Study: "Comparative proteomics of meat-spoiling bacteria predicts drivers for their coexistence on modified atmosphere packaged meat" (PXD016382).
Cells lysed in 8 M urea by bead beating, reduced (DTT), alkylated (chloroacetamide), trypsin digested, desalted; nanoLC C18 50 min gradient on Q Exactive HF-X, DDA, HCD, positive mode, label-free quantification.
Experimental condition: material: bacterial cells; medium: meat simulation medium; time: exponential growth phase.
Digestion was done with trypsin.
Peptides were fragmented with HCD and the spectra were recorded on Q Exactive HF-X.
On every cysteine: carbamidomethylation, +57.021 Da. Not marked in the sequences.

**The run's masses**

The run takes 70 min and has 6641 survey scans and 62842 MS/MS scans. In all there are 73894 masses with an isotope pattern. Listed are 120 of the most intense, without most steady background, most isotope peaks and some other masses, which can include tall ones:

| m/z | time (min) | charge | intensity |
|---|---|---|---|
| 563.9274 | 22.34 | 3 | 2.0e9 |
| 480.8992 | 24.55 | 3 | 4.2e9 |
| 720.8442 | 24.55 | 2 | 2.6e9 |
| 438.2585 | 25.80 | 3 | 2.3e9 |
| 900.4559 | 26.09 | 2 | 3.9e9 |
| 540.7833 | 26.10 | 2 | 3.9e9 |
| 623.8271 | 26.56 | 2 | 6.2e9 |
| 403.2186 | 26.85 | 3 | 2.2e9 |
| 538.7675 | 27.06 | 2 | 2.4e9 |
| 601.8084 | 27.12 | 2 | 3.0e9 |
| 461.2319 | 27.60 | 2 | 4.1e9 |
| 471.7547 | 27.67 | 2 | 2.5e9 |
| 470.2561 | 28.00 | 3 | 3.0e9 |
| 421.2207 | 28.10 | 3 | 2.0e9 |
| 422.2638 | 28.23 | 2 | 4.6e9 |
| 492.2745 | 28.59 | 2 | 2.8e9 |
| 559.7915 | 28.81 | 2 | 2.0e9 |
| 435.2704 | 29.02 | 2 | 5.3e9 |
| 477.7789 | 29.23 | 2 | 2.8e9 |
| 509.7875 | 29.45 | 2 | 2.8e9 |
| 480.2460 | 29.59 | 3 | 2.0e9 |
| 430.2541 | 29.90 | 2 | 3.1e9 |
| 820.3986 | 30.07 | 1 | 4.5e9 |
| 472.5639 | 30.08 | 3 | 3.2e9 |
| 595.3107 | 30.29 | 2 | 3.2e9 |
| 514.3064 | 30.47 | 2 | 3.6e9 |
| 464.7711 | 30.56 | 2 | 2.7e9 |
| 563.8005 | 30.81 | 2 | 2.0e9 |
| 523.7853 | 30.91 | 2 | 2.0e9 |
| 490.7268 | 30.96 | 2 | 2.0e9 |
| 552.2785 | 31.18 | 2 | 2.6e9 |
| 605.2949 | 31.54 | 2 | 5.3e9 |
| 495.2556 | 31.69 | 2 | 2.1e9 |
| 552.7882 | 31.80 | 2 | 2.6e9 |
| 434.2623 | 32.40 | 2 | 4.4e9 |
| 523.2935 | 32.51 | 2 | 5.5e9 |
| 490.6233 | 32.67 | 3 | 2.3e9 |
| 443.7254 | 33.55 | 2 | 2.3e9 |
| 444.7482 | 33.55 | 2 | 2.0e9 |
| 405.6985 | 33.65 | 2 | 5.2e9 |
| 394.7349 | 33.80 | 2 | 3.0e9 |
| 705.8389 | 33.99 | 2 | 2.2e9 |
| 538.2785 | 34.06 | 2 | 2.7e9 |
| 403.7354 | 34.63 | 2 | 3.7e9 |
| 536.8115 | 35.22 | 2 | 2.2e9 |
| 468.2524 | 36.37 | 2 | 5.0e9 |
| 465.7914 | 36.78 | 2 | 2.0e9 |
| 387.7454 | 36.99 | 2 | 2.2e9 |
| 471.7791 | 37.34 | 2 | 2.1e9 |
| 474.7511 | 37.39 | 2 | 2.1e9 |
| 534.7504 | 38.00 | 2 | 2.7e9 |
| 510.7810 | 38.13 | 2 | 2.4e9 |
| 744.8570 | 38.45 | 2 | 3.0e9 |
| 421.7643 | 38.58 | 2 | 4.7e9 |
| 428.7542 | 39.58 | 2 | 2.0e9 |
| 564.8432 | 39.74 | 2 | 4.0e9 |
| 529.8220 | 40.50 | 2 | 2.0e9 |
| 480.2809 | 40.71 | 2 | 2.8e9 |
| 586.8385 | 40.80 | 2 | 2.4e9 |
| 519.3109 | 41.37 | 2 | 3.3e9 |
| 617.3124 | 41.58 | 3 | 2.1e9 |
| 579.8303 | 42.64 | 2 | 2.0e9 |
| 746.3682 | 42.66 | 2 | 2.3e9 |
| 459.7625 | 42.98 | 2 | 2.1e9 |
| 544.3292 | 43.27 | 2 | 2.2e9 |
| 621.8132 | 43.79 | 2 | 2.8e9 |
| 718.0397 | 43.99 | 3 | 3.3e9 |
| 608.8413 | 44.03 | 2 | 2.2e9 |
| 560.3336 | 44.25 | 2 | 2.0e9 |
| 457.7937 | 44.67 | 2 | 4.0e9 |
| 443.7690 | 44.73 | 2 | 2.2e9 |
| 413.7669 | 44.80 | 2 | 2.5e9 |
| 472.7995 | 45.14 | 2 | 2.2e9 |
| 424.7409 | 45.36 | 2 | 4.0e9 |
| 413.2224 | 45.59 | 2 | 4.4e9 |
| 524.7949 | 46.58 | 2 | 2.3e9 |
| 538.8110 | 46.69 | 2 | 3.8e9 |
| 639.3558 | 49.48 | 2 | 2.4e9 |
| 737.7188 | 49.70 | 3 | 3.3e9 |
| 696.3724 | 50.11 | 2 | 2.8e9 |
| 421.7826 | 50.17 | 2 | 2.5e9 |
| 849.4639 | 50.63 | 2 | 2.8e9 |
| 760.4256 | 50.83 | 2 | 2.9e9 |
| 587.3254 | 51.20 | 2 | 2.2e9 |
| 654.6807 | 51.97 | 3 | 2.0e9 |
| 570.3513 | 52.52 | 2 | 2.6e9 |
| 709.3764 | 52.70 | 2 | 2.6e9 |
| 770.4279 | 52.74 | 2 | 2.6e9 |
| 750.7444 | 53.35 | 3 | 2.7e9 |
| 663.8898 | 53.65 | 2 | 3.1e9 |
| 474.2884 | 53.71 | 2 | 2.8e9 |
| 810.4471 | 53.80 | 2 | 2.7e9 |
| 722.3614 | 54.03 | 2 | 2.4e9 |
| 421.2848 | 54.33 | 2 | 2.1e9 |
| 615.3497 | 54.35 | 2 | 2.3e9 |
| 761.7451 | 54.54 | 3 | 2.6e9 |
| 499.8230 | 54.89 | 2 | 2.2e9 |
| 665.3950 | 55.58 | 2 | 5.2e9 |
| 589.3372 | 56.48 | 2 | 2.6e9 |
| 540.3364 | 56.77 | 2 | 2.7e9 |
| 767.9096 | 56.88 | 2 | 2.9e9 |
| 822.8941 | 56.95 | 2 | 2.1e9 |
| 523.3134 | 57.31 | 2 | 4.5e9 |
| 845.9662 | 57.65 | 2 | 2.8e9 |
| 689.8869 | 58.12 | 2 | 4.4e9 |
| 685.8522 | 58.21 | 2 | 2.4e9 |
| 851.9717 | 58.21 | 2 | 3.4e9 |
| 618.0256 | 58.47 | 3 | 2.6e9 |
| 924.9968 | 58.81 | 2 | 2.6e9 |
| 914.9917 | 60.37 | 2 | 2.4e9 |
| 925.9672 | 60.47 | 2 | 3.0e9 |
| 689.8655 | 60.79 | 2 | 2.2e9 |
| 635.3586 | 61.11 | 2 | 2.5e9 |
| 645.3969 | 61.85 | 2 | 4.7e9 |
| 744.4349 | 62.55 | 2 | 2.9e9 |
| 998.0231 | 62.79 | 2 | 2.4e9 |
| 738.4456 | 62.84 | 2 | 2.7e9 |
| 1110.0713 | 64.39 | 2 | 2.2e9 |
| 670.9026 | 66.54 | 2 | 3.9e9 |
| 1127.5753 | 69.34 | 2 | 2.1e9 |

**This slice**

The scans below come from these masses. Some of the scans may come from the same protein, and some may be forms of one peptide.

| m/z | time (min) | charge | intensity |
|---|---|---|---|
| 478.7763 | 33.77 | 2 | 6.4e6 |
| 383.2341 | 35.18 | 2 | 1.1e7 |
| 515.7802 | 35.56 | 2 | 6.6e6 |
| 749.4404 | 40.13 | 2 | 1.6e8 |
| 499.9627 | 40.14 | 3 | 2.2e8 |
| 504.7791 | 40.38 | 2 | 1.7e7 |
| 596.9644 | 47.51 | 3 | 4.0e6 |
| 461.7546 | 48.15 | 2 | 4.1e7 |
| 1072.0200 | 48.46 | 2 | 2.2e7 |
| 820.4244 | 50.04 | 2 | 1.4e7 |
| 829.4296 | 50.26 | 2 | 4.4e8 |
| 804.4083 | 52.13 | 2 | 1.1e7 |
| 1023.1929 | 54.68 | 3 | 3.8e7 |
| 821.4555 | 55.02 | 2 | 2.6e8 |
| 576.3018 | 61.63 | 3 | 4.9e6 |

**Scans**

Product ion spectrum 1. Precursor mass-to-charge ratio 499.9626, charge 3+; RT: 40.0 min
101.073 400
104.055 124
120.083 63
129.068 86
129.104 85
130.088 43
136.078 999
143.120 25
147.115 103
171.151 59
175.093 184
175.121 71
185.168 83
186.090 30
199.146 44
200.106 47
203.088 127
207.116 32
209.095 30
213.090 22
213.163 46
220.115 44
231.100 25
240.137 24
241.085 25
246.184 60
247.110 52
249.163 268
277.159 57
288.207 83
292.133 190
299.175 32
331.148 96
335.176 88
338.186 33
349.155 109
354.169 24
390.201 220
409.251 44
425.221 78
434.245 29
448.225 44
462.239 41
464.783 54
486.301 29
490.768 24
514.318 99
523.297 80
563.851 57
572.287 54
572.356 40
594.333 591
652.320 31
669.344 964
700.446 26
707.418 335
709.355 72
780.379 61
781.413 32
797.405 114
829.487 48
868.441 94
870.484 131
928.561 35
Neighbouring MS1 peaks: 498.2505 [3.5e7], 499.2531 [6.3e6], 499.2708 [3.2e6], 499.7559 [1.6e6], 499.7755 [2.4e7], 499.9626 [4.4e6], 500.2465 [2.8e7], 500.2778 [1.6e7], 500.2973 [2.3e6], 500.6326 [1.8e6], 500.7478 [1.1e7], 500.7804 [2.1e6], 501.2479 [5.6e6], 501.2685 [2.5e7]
Ranking:
#1 EEIVVVEKPSQLK (very likely, 90%)
Protein: BMP family protein (RAK27_09345, A0AAW9JQV6)
Identified fragments: [(101.073, "imm Q"), (129.104, "y1-H2O"), (130.088, "y1-NH3"), (147.115, "y1"), (231.100, "a2"), (241.085, "b2-H2O"), (354.169, "b3-H2O"), (464.783, "y8^2"), (514.318, "y9^2"), (563.851, "y10^2"), (572.356, "y5"), (700.446, "y6"), (829.487, "y7"), (928.561, "y8")]
Probable co-eluting peptide: MAQPFSYR (2+, m/z 500.24): y1 175.121, b2 203.088, b3 331.148, y2 338.186, y3 425.221, y4 572.287, y5 669.344, y6 797.405, y7 868.441

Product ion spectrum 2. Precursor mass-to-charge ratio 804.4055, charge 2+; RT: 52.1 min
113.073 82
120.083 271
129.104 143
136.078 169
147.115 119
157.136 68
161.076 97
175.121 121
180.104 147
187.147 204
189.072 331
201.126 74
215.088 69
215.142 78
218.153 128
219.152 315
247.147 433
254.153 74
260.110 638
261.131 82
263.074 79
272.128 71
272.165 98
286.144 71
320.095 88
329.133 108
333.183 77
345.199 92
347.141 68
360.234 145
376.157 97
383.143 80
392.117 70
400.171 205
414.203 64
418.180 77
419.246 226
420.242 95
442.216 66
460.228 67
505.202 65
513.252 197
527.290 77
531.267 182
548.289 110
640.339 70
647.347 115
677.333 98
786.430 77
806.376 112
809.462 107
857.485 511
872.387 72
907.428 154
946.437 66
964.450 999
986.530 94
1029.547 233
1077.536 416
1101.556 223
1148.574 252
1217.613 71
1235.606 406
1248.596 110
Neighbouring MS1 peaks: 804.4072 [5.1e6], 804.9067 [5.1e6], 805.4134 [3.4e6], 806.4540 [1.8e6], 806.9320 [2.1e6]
Ranking:
#1 GMALSAIGTEEEPFR (near certain, 99%)
Protein: UPF0302 protein RAK27_17530 (RAK27_17530, A0AAW9JUD8)
Identified fragments: [(120.083, "imm F"), (161.076, "a2"), (175.121, "y1"), (189.072, "b2"), (201.126, "int(LS)"), (254.153, "int(ALS-H2O)"), (260.110, "b3"), (272.165, "int(ALS)"), (419.246, "y3"), (442.216, "b5-H2O"), (460.228, "b5"), (513.252, "b6-H2O"), (531.267, "b6"), (548.289, "y4"), (677.333, "y5"), (806.376, "y6"), (907.428, "y7"), (946.437, "y8-H2O"), (964.450, "y8"), (1077.536, "y9"), (1148.574, "y10"), (1235.606, "y11")]

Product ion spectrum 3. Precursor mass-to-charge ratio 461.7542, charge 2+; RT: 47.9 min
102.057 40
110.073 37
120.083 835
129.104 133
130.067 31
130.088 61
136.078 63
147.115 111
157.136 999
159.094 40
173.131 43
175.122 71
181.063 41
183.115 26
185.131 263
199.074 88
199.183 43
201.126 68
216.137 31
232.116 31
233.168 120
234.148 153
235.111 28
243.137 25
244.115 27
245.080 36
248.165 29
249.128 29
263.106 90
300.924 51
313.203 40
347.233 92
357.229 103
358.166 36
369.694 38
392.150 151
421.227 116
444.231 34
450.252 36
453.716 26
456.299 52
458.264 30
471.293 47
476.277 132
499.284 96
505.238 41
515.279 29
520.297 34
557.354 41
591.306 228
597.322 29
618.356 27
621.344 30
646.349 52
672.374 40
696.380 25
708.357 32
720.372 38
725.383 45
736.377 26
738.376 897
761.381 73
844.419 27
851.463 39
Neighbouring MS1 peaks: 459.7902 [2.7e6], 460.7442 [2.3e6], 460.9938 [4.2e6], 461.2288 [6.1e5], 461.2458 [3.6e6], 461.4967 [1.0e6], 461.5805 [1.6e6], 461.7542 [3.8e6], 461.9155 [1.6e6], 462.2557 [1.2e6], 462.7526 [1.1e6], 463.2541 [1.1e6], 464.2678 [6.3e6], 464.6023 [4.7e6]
Ranking:
#1 ALFDELSK (near certain, 99%)
Protein: UPF0302 protein RAK27_17530 (RAK27_17530, A0AAW9JUD8)
Identified fragments: [(102.057, "imm E"), (120.083, "imm F"), (129.104, "y1-H2O"), (130.088, "y1-NH3"), (147.115, "y1"), (157.136, "a2"), (173.131, "int(LS-CO)"), (183.115, "int(LS-H2O)"), (185.131, "b2"), (201.126, "int(LS)"), (216.137, "y2-H2O"), (234.148, "y2"), (235.111, "int(FD-CO)"), (243.137, "int(EL)"), (245.080, "int(DE)"), (263.106, "int(FD)"), (347.233, "y3"), (358.166, "int(DEL)"), (369.694, "y6^2"), (392.150, "int(FDE)"), (458.264, "y4-H2O"), (476.277, "y4"), (505.238, "int(LFDE)"), (591.306, "y5"), (720.372, "y6-H2O"), (738.376, "y6"), (851.463, "y7")]
Probable co-eluting peptide: RVGWFDTVVM(ox)R (3+, m/z 461.25): y1 175.122, b3 313.203, y3 421.227, b4 499.284, y4 520.297, y5 621.344, y6 736.377, b6 761.381

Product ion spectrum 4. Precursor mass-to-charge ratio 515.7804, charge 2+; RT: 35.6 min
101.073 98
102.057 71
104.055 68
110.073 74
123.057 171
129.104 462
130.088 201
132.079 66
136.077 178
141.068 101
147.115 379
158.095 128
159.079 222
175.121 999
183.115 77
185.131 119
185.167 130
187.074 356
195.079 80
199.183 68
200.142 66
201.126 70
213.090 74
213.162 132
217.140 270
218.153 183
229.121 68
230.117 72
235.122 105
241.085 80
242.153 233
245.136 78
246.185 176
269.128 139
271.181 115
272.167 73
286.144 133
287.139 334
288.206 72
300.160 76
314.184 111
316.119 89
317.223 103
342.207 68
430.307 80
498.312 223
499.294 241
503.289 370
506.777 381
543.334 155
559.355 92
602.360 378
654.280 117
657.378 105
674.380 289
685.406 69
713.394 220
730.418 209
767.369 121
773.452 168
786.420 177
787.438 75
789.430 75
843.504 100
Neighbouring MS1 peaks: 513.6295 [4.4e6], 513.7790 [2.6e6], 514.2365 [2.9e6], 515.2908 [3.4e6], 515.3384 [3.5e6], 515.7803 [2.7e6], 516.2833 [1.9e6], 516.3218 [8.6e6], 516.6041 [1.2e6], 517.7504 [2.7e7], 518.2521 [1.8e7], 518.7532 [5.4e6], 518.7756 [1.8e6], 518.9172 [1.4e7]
Ranking:
#1 QEVDEALVK (near certain, 99%)
Protein: UPF0302 protein RAK27_17530 (RAK27_17530, A0AAW9JUD8)
Identified fragments: [(101.073, "a1"), (102.057, "imm E"), (129.104, "y1-H2O"), (130.088, "y1-NH3"), (147.115, "y1"), (230.117, "a2"), (241.085, "b2-NH3"), (246.185, "y2"), (316.119, "int(DEA)"), (430.307, "y4"), (506.777, "p-H2O^2"), (559.355, "y5"), (654.280, "b6-H2O"), (674.380, "y6"), (767.369, "b7-H2O"), (773.452, "y7")]

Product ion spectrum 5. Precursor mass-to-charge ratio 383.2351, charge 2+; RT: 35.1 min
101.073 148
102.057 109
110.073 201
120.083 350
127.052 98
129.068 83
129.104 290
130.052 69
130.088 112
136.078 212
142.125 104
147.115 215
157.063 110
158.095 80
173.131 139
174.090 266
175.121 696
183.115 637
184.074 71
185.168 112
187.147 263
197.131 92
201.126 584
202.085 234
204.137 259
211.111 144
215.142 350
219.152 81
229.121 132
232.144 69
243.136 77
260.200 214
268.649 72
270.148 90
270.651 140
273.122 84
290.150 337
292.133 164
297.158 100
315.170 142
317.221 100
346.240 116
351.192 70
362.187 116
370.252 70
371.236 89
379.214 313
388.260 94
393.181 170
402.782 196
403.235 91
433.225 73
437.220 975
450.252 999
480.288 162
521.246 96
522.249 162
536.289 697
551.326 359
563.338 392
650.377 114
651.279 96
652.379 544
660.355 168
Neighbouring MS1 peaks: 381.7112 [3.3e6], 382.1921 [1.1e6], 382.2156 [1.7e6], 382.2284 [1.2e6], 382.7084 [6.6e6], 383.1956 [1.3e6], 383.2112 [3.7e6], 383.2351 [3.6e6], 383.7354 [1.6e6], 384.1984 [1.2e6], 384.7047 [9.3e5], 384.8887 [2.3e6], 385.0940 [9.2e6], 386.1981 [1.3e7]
Ranking:
#1 TLAYGLK (very likely, 90%)
Protein: BMP family protein (RAK27_09345, A0AAW9JQV6)
Identified fragments: [(129.104, "y1-H2O"), (130.088, "y1-NH3"), (136.078, "imm Y"), (147.115, "y1"), (187.147, "a2"), (197.131, "b2-H2O"), (215.142, "b2"), (260.200, "y2"), (317.221, "y3"), (480.288, "y4"), (551.326, "y5")]
Probable co-eluting peptide: NSIAGFR (2+, m/z 382.71): y1 175.121, b2 202.085, b3 315.170, y3 379.214, y4 450.252, y5 563.338

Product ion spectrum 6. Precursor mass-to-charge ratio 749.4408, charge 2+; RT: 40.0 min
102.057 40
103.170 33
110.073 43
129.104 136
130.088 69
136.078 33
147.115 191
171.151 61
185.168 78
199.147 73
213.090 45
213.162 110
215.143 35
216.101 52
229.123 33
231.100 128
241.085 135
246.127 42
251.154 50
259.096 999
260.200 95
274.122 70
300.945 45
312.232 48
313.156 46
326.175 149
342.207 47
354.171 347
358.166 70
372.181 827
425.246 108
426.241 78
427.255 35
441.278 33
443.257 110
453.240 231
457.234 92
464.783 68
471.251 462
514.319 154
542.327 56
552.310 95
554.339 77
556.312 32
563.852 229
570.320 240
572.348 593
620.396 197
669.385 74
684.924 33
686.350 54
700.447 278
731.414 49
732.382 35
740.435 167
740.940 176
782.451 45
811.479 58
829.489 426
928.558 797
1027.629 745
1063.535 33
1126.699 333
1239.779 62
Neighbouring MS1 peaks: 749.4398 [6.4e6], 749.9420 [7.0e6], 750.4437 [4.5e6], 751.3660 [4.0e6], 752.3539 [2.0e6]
Same neutral mass as scan 1, at another charge and at about the same time. Shared peaks include that scan's y1, y5, y6, y7, y8, y8^2, y9^2 and y10^2.
Ranking:
#1 EEIVVVEKPSQLK (near certain, 99%)
Protein: BMP family protein (RAK27_09345, A0AAW9JQV6)
Identified fragments: [(102.057, "a1"), (129.104, "y1-H2O"), (130.088, "y1-NH3"), (147.115, "y1"), (171.151, "int(VV-CO)"), (185.168, "int(IV-CO)"), (199.147, "int(VV)"), (213.162, "int(IV)"), (216.101, "int(SQ)"), (229.123, "int(VE)"), (231.100, "a2"), (241.085, "b2-H2O"), (259.096, "b2"), (260.200, "y2"), (312.232, "int(IVV)"), (313.156, "int(PSQ)"), (342.207, "int(EIV)"), (354.171, "b3-H2O"), (372.181, "b3"), (426.241, "int(PSQL)"), (441.278, "int(EIVV)"), (443.257, "a4"), (453.240, "b4-H2O"), (464.783, "y8^2"), (471.251, "b4"), (514.319, "y9^2"), (542.327, "a5"), (552.310, "b5-H2O"), (554.339, "y5-H2O"), (563.852, "y10^2"), (570.320, "b5"), (572.348, "y5"), (620.396, "y11^2"), (669.385, "b6"), (684.924, "y12^2"), (700.447, "y6"), (740.435, "p-H2O^2"), (740.940, "p-H2O^2 iso1"), (811.479, "y7-H2O"), (829.489, "y7"), (928.558, "y8"), (1027.629, "y9"), (1126.699, "y10"), (1239.779, "y11")]

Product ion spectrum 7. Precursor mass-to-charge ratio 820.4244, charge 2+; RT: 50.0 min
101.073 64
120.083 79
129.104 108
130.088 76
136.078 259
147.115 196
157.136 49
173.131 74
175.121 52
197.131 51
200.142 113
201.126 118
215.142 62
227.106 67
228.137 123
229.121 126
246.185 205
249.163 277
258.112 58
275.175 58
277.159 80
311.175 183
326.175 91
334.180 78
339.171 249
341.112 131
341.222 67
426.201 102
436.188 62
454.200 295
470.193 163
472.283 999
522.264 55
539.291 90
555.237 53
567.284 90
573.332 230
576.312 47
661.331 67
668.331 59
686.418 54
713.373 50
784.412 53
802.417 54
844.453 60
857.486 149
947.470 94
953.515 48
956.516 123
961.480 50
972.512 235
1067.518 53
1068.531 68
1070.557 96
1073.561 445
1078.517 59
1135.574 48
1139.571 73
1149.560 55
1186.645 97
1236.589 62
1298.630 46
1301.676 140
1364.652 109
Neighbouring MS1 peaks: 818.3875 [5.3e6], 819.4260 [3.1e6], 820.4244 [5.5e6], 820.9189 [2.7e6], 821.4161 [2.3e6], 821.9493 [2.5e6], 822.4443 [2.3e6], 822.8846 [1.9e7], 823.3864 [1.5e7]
Ranking:
#1 D(-h2o)GAIDLTDGNLTPEVK (very likely, 85%)
Protein: BMP family protein (RAK27_09345, A0AAW9JQV6)
Identified fragments: [(129.104, "y1-H2O"), (130.088, "y1-NH3"), (147.115, "y1"), (197.131, "int(LT-H2O)"), (200.142, "int(NL-CO)"), (201.126, "int(ID-CO)"), (215.142, "int(LT)"), (227.106, "int(PE)"), (228.137, "int(NL)"), (229.121, "int(ID)"), (246.185, "y2"), (311.175, "a4"), (326.175, "int(PEV)"), (339.171, "b4"), (426.201, "a5"), (436.188, "b5-H2O"), (454.200, "b5"), (472.283, "y4"), (539.291, "a6"), (567.284, "b6"), (573.332, "y5"), (668.331, "b7"), (686.418, "y6"), (857.486, "y8"), (972.512, "y9"), (1067.518, "b11"), (1068.531, "b11 iso1"), (1073.561, "y10"), (1186.645, "y11"), (1301.676, "y12")]

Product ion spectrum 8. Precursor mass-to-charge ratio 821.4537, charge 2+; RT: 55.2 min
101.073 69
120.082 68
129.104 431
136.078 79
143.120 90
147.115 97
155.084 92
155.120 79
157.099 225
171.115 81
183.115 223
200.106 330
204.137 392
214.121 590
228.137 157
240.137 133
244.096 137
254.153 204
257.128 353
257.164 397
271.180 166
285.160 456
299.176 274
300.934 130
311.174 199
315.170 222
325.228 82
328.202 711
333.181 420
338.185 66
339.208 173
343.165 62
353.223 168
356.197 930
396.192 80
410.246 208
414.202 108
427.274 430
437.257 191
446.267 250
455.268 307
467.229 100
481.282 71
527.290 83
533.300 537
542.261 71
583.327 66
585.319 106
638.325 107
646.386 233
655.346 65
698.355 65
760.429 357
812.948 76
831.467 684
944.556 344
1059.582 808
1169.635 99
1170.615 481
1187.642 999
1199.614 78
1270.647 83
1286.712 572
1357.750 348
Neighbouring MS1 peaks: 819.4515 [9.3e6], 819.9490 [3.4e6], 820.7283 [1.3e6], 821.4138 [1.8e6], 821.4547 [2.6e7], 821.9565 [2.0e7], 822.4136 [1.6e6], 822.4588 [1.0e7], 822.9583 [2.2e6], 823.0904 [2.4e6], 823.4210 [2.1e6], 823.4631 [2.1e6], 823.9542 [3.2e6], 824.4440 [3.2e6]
Ranking:
#1 GVGAAVQDIANLSIEGK (near certain, 99%)
Protein: BMP family protein (RAK27_09345, A0AAW9JQV6)
Identified fragments: [(101.073, "imm Q"), (129.104, "a2"), (143.120, "int(AV-CO)"), (147.115, "y1"), (157.099, "b2"), (171.115, "int(AV)"), (200.106, "int(GAA)"), (204.137, "y2"), (214.121, "b3"), (228.137, "int(VQ)"), (244.096, "int(QD)"), (257.164, "a4"), (285.160, "b4"), (299.176, "int(AVQ)"), (315.170, "y3-H2O"), (328.202, "a5"), (333.181, "y3"), (338.185, "b5-H2O"), (343.165, "int(VQD)"), (356.197, "b5"), (414.202, "int(AVQD)"), (427.274, "a6"), (437.257, "b6-H2O"), (446.267, "y4"), (455.268, "b6"), (533.300, "y5"), (583.327, "b7"), (585.319, "y11-H2O^2"), (646.386, "y6"), (698.355, "b8"), (760.429, "y7"), (812.948, "p-NH3^2"), (831.467, "y8"), (944.556, "y9"), (1059.582, "y10"), (1169.635, "y11-H2O"), (1170.615, "y11-NH3"), (1187.642, "y11"), (1286.712, "y12"), (1357.750, "y13")]

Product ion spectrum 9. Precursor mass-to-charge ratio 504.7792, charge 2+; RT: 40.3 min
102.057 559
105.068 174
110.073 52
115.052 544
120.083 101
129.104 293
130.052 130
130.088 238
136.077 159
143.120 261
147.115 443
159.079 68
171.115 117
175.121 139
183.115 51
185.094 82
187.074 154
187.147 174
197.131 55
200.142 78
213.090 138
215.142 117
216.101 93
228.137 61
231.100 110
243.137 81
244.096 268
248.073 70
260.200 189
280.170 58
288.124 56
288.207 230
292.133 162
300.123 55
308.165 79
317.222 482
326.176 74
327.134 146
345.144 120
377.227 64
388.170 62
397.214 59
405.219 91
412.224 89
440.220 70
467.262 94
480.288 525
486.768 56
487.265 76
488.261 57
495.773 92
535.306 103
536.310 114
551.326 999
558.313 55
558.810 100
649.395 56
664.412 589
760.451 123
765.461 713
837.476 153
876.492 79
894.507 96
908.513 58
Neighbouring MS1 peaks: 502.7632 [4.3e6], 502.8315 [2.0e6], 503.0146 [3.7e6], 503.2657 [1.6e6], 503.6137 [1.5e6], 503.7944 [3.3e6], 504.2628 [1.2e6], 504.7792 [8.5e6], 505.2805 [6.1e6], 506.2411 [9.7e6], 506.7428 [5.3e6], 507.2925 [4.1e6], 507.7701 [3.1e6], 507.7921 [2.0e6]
Compared with scan 5, the neutral mass is about 243.09 Da heavier. Recurring here: scan 5's y1, y2, y3, y4 and y5.
Ranking:
#1 GGETLAYGLK (near certain, 99%)
Protein: BMP family protein (RAK27_09345, A0AAW9JQV6)
Identified fragments: [(102.057, "imm E"), (115.052, "b2"), (129.104, "y1-H2O"), (130.088, "y1-NH3"), (136.077, "imm Y"), (143.120, "int(GL-CO)"), (147.115, "y1"), (159.079, "int(GE-CO)"), (171.115, "int(GL)"), (187.074, "int(GE)"), (187.147, "int(TL-CO)"), (197.131, "int(TL-H2O)"), (213.090, "int(ET-H2O)"), (215.142, "int(TL)"), (216.101, "a3"), (231.100, "int(ET)"), (244.096, "b3"), (260.200, "y2"), (288.124, "int(GET)"), (292.133, "int(AYG)"), (317.222, "y3"), (327.134, "b4-H2O"), (345.144, "b4"), (405.219, "int(LAYG)"), (440.220, "b5-H2O"), (467.262, "y9-H2O^2"), (480.288, "y4"), (495.773, "p-H2O^2"), (551.326, "y5"), (664.412, "y6"), (765.461, "y7"), (876.492, "y8-H2O"), (894.507, "y8")]

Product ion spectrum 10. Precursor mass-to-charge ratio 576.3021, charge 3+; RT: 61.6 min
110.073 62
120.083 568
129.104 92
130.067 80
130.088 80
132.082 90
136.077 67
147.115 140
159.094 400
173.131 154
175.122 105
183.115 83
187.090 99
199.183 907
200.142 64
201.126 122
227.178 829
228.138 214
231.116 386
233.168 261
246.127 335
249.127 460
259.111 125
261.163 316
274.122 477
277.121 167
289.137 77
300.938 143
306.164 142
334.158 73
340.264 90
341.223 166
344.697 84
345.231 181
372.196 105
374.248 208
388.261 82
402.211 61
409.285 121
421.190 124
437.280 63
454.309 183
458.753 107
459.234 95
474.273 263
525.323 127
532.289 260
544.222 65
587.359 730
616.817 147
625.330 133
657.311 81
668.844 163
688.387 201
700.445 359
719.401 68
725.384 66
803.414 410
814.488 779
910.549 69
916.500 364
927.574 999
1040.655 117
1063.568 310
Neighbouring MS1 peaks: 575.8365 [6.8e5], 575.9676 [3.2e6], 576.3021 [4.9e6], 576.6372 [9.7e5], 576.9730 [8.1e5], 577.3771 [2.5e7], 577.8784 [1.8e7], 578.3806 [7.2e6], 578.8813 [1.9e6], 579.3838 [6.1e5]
Ranking:
#1 EFLSWFLDYHQLK selected as M+1 (near certain, 99%)
Protein: UPF0302 protein RAK27_17530 (RAK27_17530, A0AAW9JUD8)
Identified fragments: [(110.073, "imm H"), (120.083, "imm F"), (129.104, "y1-H2O"), (130.088, "y1-NH3"), (136.077, "imm Y"), (147.115, "y1"), (159.094, "imm W"), (249.127, "a2"), (259.111, "b2-H2O"), (277.121, "b2"), (344.697, "y5^2"), (372.196, "b3-H2O"), (388.261, "y3"), (402.211, "y6^2"), (421.190, "int(SWF)"), (458.753, "y7^2"), (459.234, "b4-H2O"), (525.323, "y4"), (532.289, "y8^2"), (544.222, "int(DYHQ)"), (616.817, "y9-NH3^2"), (625.330, "y9^2"), (668.844, "y10^2"), (688.387, "y5"), (725.384, "y11^2"), (803.414, "y6"), (916.500, "y7"), (1063.568, "y8")]

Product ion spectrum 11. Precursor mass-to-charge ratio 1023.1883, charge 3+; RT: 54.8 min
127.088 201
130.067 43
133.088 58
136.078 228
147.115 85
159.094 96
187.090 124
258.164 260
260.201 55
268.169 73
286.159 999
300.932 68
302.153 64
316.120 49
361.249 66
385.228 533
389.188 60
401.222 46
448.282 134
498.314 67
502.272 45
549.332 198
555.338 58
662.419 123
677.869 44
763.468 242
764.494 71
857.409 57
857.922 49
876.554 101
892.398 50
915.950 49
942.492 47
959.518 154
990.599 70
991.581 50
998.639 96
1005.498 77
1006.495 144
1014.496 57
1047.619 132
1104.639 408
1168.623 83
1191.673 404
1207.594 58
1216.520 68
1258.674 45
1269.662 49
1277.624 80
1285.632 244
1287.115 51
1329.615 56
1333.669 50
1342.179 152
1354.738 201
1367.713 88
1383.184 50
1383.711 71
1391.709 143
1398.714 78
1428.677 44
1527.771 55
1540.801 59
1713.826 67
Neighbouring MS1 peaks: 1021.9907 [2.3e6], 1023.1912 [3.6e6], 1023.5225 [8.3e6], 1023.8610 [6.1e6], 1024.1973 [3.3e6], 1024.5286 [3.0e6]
Ranking:
#1 VWVIGVDRDQTEEGEYSGGNLTLTSTLK (near certain, 99%)
Protein: BMP family protein (RAK27_09345, A0AAW9JQV6)
Identified fragments: [(136.078, "imm Y"), (147.115, "y1"), (159.094, "imm W"), (258.164, "a2"), (260.201, "y2"), (286.159, "b2"), (316.120, "int(EEG)"), (361.249, "y3"), (385.228, "b3"), (448.282, "y4"), (498.314, "b4"), (549.332, "y5"), (555.338, "b5"), (662.419, "y6"), (677.869, "y13^2"), (763.468, "y7"), (857.409, "b15^2"), (876.554, "y8"), (990.599, "y9"), (1005.498, "y19-H2O^2"), (1014.496, "y19^2"), (1047.619, "y10"), (1104.639, "y11"), (1168.623, "b10"), (1191.673, "y12"), (1207.594, "y22^2"), (1269.662, "b11"), (1285.632, "y24^2"), (1333.669, "y25-NH3^2"), (1342.179, "y25^2"), (1354.738, "y13"), (1383.184, "y26-NH3^2"), (1391.709, "y26^2"), (1398.714, "b12"), (1527.771, "b13"), (1540.801, "y15"), (1713.826, "b15")]

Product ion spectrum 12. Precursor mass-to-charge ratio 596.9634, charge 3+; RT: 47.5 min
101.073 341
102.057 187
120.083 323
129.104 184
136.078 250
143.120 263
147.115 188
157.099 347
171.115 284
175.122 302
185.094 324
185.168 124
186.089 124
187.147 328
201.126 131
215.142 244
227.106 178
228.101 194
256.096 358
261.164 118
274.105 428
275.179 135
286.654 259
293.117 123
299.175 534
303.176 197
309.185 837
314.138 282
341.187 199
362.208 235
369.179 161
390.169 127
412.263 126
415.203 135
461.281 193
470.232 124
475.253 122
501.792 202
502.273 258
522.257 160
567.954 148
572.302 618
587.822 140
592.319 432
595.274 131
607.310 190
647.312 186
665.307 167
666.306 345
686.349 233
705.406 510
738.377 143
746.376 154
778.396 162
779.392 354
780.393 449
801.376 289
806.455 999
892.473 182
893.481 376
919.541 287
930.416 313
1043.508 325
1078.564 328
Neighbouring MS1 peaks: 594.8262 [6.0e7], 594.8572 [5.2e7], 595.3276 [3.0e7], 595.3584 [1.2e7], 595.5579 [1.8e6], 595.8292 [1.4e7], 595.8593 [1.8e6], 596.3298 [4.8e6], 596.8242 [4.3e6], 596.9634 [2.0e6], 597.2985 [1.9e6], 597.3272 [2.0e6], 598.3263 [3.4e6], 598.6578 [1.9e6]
Ranking:
#1 SPEYVAVLEDNPYHR (near certain, 99%)
Protein: UPF0302 protein RAK27_17530 (RAK27_17530, A0AAW9JUD8)
Identified fragments: [(102.057, "imm E"), (136.078, "imm Y"), (157.099, "a2"), (175.122, "y1"), (185.094, "b2"), (286.654, "y4^2"), (314.138, "b3"), (390.169, "int(PEY)"), (475.253, "y3"), (522.257, "y8^2"), (567.954, "y14^3"), (572.302, "y4"), (607.310, "y10^2"), (647.312, "b6"), (686.349, "y5"), (738.377, "y12^2"), (746.376, "b7"), (801.376, "y6"), (930.416, "y7"), (1043.508, "y8")]

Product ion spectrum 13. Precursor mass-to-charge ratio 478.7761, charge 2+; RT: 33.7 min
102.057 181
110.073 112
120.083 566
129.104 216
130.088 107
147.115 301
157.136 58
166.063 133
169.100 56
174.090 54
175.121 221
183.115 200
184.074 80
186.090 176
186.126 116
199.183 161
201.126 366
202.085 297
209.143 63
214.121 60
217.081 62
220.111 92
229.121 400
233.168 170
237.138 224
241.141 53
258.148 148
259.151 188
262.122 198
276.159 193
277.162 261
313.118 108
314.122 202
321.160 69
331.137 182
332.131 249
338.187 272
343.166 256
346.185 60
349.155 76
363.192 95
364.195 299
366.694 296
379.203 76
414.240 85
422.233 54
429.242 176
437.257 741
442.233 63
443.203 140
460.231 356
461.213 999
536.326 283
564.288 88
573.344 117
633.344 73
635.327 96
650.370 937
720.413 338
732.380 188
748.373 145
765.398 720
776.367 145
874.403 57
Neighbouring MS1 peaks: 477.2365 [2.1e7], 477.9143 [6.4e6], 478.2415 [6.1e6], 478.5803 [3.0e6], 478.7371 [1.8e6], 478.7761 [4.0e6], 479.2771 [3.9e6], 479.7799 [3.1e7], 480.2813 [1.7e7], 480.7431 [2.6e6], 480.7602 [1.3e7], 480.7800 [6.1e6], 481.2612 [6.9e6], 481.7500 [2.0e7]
Ranking:
#1 VHFVEAVR (near certain, 98%)
Protein: UPF0302 protein RAK27_17530 (RAK27_17530, A0AAW9JUD8)
Identified fragments: [(102.057, "imm E"), (110.073, "imm H"), (120.083, "imm F"), (175.121, "y1"), (209.143, "a2"), (237.138, "b2"), (429.242, "y7^2"), (573.344, "y5"), (720.413, "y6")]

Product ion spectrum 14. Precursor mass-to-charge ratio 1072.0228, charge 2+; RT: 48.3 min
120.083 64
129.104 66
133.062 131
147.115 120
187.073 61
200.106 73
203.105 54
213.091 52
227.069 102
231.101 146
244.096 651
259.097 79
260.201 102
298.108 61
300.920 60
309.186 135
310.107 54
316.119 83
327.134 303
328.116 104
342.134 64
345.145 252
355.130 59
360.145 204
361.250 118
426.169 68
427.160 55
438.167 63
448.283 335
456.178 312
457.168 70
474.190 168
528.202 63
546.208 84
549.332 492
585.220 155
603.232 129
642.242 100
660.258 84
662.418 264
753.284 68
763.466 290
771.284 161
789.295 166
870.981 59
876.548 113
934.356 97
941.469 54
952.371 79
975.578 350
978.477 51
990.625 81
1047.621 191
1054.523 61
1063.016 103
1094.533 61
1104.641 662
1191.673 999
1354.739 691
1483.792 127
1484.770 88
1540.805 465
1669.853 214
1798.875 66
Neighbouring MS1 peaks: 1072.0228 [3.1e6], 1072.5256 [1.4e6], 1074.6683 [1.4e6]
Compared with scan 11, this peptide measures about 924.51 Da lighter. Shared peaks include that scan's y6, y7, y8, y10, y11, y12, y13 and y15. Shifted by that mass: scan 11's b11 to 345.145 (b3 here).
Ranking:
#1 DQTEEGEYSGGNLTLTSTLK (near certain, 99%)
Protein: BMP family protein (RAK27_09345, A0AAW9JQV6)
Identified fragments: [(129.104, "y1-H2O"), (147.115, "y1"), (187.073, "int(EG)"), (203.105, "int(TE-CO)"), (213.091, "int(TE-H2O)"), (227.069, "b2-NH3"), (231.101, "int(TE)"), (244.096, "b2"), (259.097, "int(EE)"), (260.201, "y2"), (298.108, "int(EEG-H2O)"), (316.119, "int(EEG)"), (327.134, "b3-H2O"), (328.116, "b3-NH3"), (342.134, "int(TEE-H2O)"), (345.145, "b3"), (360.145, "int(TEE)"), (361.250, "y3"), (448.283, "y4"), (456.178, "b4-H2O"), (474.190, "b4"), (549.332, "y5"), (585.220, "b5-H2O"), (603.232, "b5"), (642.242, "b6-H2O"), (660.258, "b6"), (662.418, "y6"), (763.466, "y7"), (771.284, "b7-H2O"), (789.295, "b7"), (876.548, "y8"), (934.356, "b8-H2O"), (941.469, "y18-H2O^2"), (952.371, "b8"), (1047.621, "y10"), (1063.016, "p-H2O^2"), (1104.641, "y11"), (1191.673, "y12"), (1354.739, "y13"), (1483.792, "y14"), (1540.805, "y15"), (1669.853, "y16")]

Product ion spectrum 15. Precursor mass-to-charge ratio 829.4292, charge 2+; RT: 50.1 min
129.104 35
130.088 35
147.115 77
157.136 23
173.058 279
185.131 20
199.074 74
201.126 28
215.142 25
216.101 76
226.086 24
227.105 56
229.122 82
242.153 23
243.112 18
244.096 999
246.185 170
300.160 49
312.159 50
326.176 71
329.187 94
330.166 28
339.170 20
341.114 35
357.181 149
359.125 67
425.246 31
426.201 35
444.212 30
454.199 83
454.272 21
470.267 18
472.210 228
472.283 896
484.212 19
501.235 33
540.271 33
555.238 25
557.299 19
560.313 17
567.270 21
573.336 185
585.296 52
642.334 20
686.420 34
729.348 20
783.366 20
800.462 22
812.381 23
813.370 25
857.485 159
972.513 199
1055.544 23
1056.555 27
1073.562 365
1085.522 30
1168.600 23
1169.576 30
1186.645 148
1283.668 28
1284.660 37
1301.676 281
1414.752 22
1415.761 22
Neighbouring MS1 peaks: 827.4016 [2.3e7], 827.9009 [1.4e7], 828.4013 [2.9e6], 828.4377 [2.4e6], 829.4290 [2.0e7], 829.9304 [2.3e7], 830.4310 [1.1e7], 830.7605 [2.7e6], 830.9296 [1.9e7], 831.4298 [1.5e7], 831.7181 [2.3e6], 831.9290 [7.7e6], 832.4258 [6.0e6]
Compared with scan 7, this peptide measures about 18.01 Da heavier. Shared peaks include scan 7's y4, y5, y6, y8, y9, y10, y11 and y12. Shifted by that mass: that scan's b4 to 357.181, b5 to 472.210, b6 to 585.296, b11 to 1085.522.
Ranking:
#1 DGAIDLTDGNLTPEVK (near certain, 99%)
Protein: BMP family protein (RAK27_09345, A0AAW9JQV6)
Identified fragments: [(129.104, "y1-H2O"), (130.088, "y1-NH3"), (147.115, "y1"), (157.136, "int(AI-CO)"), (173.058, "b2"), (185.131, "int(AI)"), (201.126, "int(ID-CO)"), (215.142, "int(LT)"), (216.101, "a3"), (226.086, "b3-H2O"), (227.105, "int(PE)"), (229.122, "int(ID)"), (242.153, "int(GAI)"), (244.096, "b3"), (246.185, "y2"), (300.160, "int(AID)"), (326.176, "int(PEV)"), (329.187, "a4"), (339.170, "b4-H2O"), (357.181, "b4"), (444.212, "a5"), (454.199, "b5-H2O"), (454.272, "y4-H2O"), (472.210, "b5"), (472.283, "y4"), (557.299, "a6"), (573.336, "y5"), (585.296, "b6"), (642.334, "y12-H2O^2"), (686.420, "y6"), (783.366, "b8-H2O"), (800.462, "y7"), (857.485, "y8"), (972.513, "y9"), (1055.544, "y10-H2O"), (1056.555, "y10-H2O iso1"), (1073.562, "y10"), (1085.522, "b11"), (1186.645, "y11"), (1283.668, "y12-H2O"), (1284.660, "y12-NH3"), (1301.676, "y12"), (1414.752, "y13"), (1415.761, "y13 iso1")]

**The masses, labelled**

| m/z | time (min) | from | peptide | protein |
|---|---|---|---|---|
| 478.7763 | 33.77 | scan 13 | VHFVEAVR | UPF0302 protein RAK27_17530 (A0AAW9JUD8) |
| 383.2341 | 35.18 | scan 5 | TLAYGLK | BMP family protein (A0AAW9JQV6) |
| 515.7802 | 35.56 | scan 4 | QEVDEALVK | UPF0302 protein RAK27_17530 (A0AAW9JUD8) |
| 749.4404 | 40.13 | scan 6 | EEIVVVEKPSQLK | BMP family protein (A0AAW9JQV6) |
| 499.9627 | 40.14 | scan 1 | EEIVVVEKPSQLK | BMP family protein (A0AAW9JQV6) |
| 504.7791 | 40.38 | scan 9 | GGETLAYGLK | BMP family protein (A0AAW9JQV6) |
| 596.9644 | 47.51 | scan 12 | SPEYVAVLEDNPYHR | UPF0302 protein RAK27_17530 (A0AAW9JUD8) |
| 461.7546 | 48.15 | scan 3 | ALFDELSK | UPF0302 protein RAK27_17530 (A0AAW9JUD8) |
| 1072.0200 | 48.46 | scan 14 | DQTEEGEYSGGNLTLTSTLK | BMP family protein (A0AAW9JQV6) |
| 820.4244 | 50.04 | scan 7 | D(-h2o)GAIDLTDGNLTPEVK | BMP family protein (A0AAW9JQV6) |
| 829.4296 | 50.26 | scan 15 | DGAIDLTDGNLTPEVK | BMP family protein (A0AAW9JQV6) |
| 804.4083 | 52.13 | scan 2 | GMALSAIGTEEEPFR | UPF0302 protein RAK27_17530 (A0AAW9JUD8) |
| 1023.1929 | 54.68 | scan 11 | VWVIGVDRDQTEEGEYSGGNLTLTSTLK | BMP family protein (A0AAW9JQV6) |
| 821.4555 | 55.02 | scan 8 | GVGAAVQDIANLSIEGK | BMP family protein (A0AAW9JQV6) |
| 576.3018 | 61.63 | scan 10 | EFLSWFLDYHQLK selected as M+1 | UPF0302 protein RAK27_17530 (A0AAW9JUD8) |

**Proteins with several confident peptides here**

- Scans 1, 5, 6, 7, 8, 9, 11, 14 and 15: 7 peptides of BMP family protein (RAK27_09345, A0AAW9JQV6). These scans cover residues 257-301, 304-329 and 342-354 of its 354 residues.
- Scans 2, 3, 4, 10, 12 and 13: 6 peptides of UPF0302 protein RAK27_17530 (RAK27_17530, A0AAW9JUD8). These scans cover residues 12-24, 45-52, 57-71, 109-123, 134-142 and 166-173 of its 185 residues.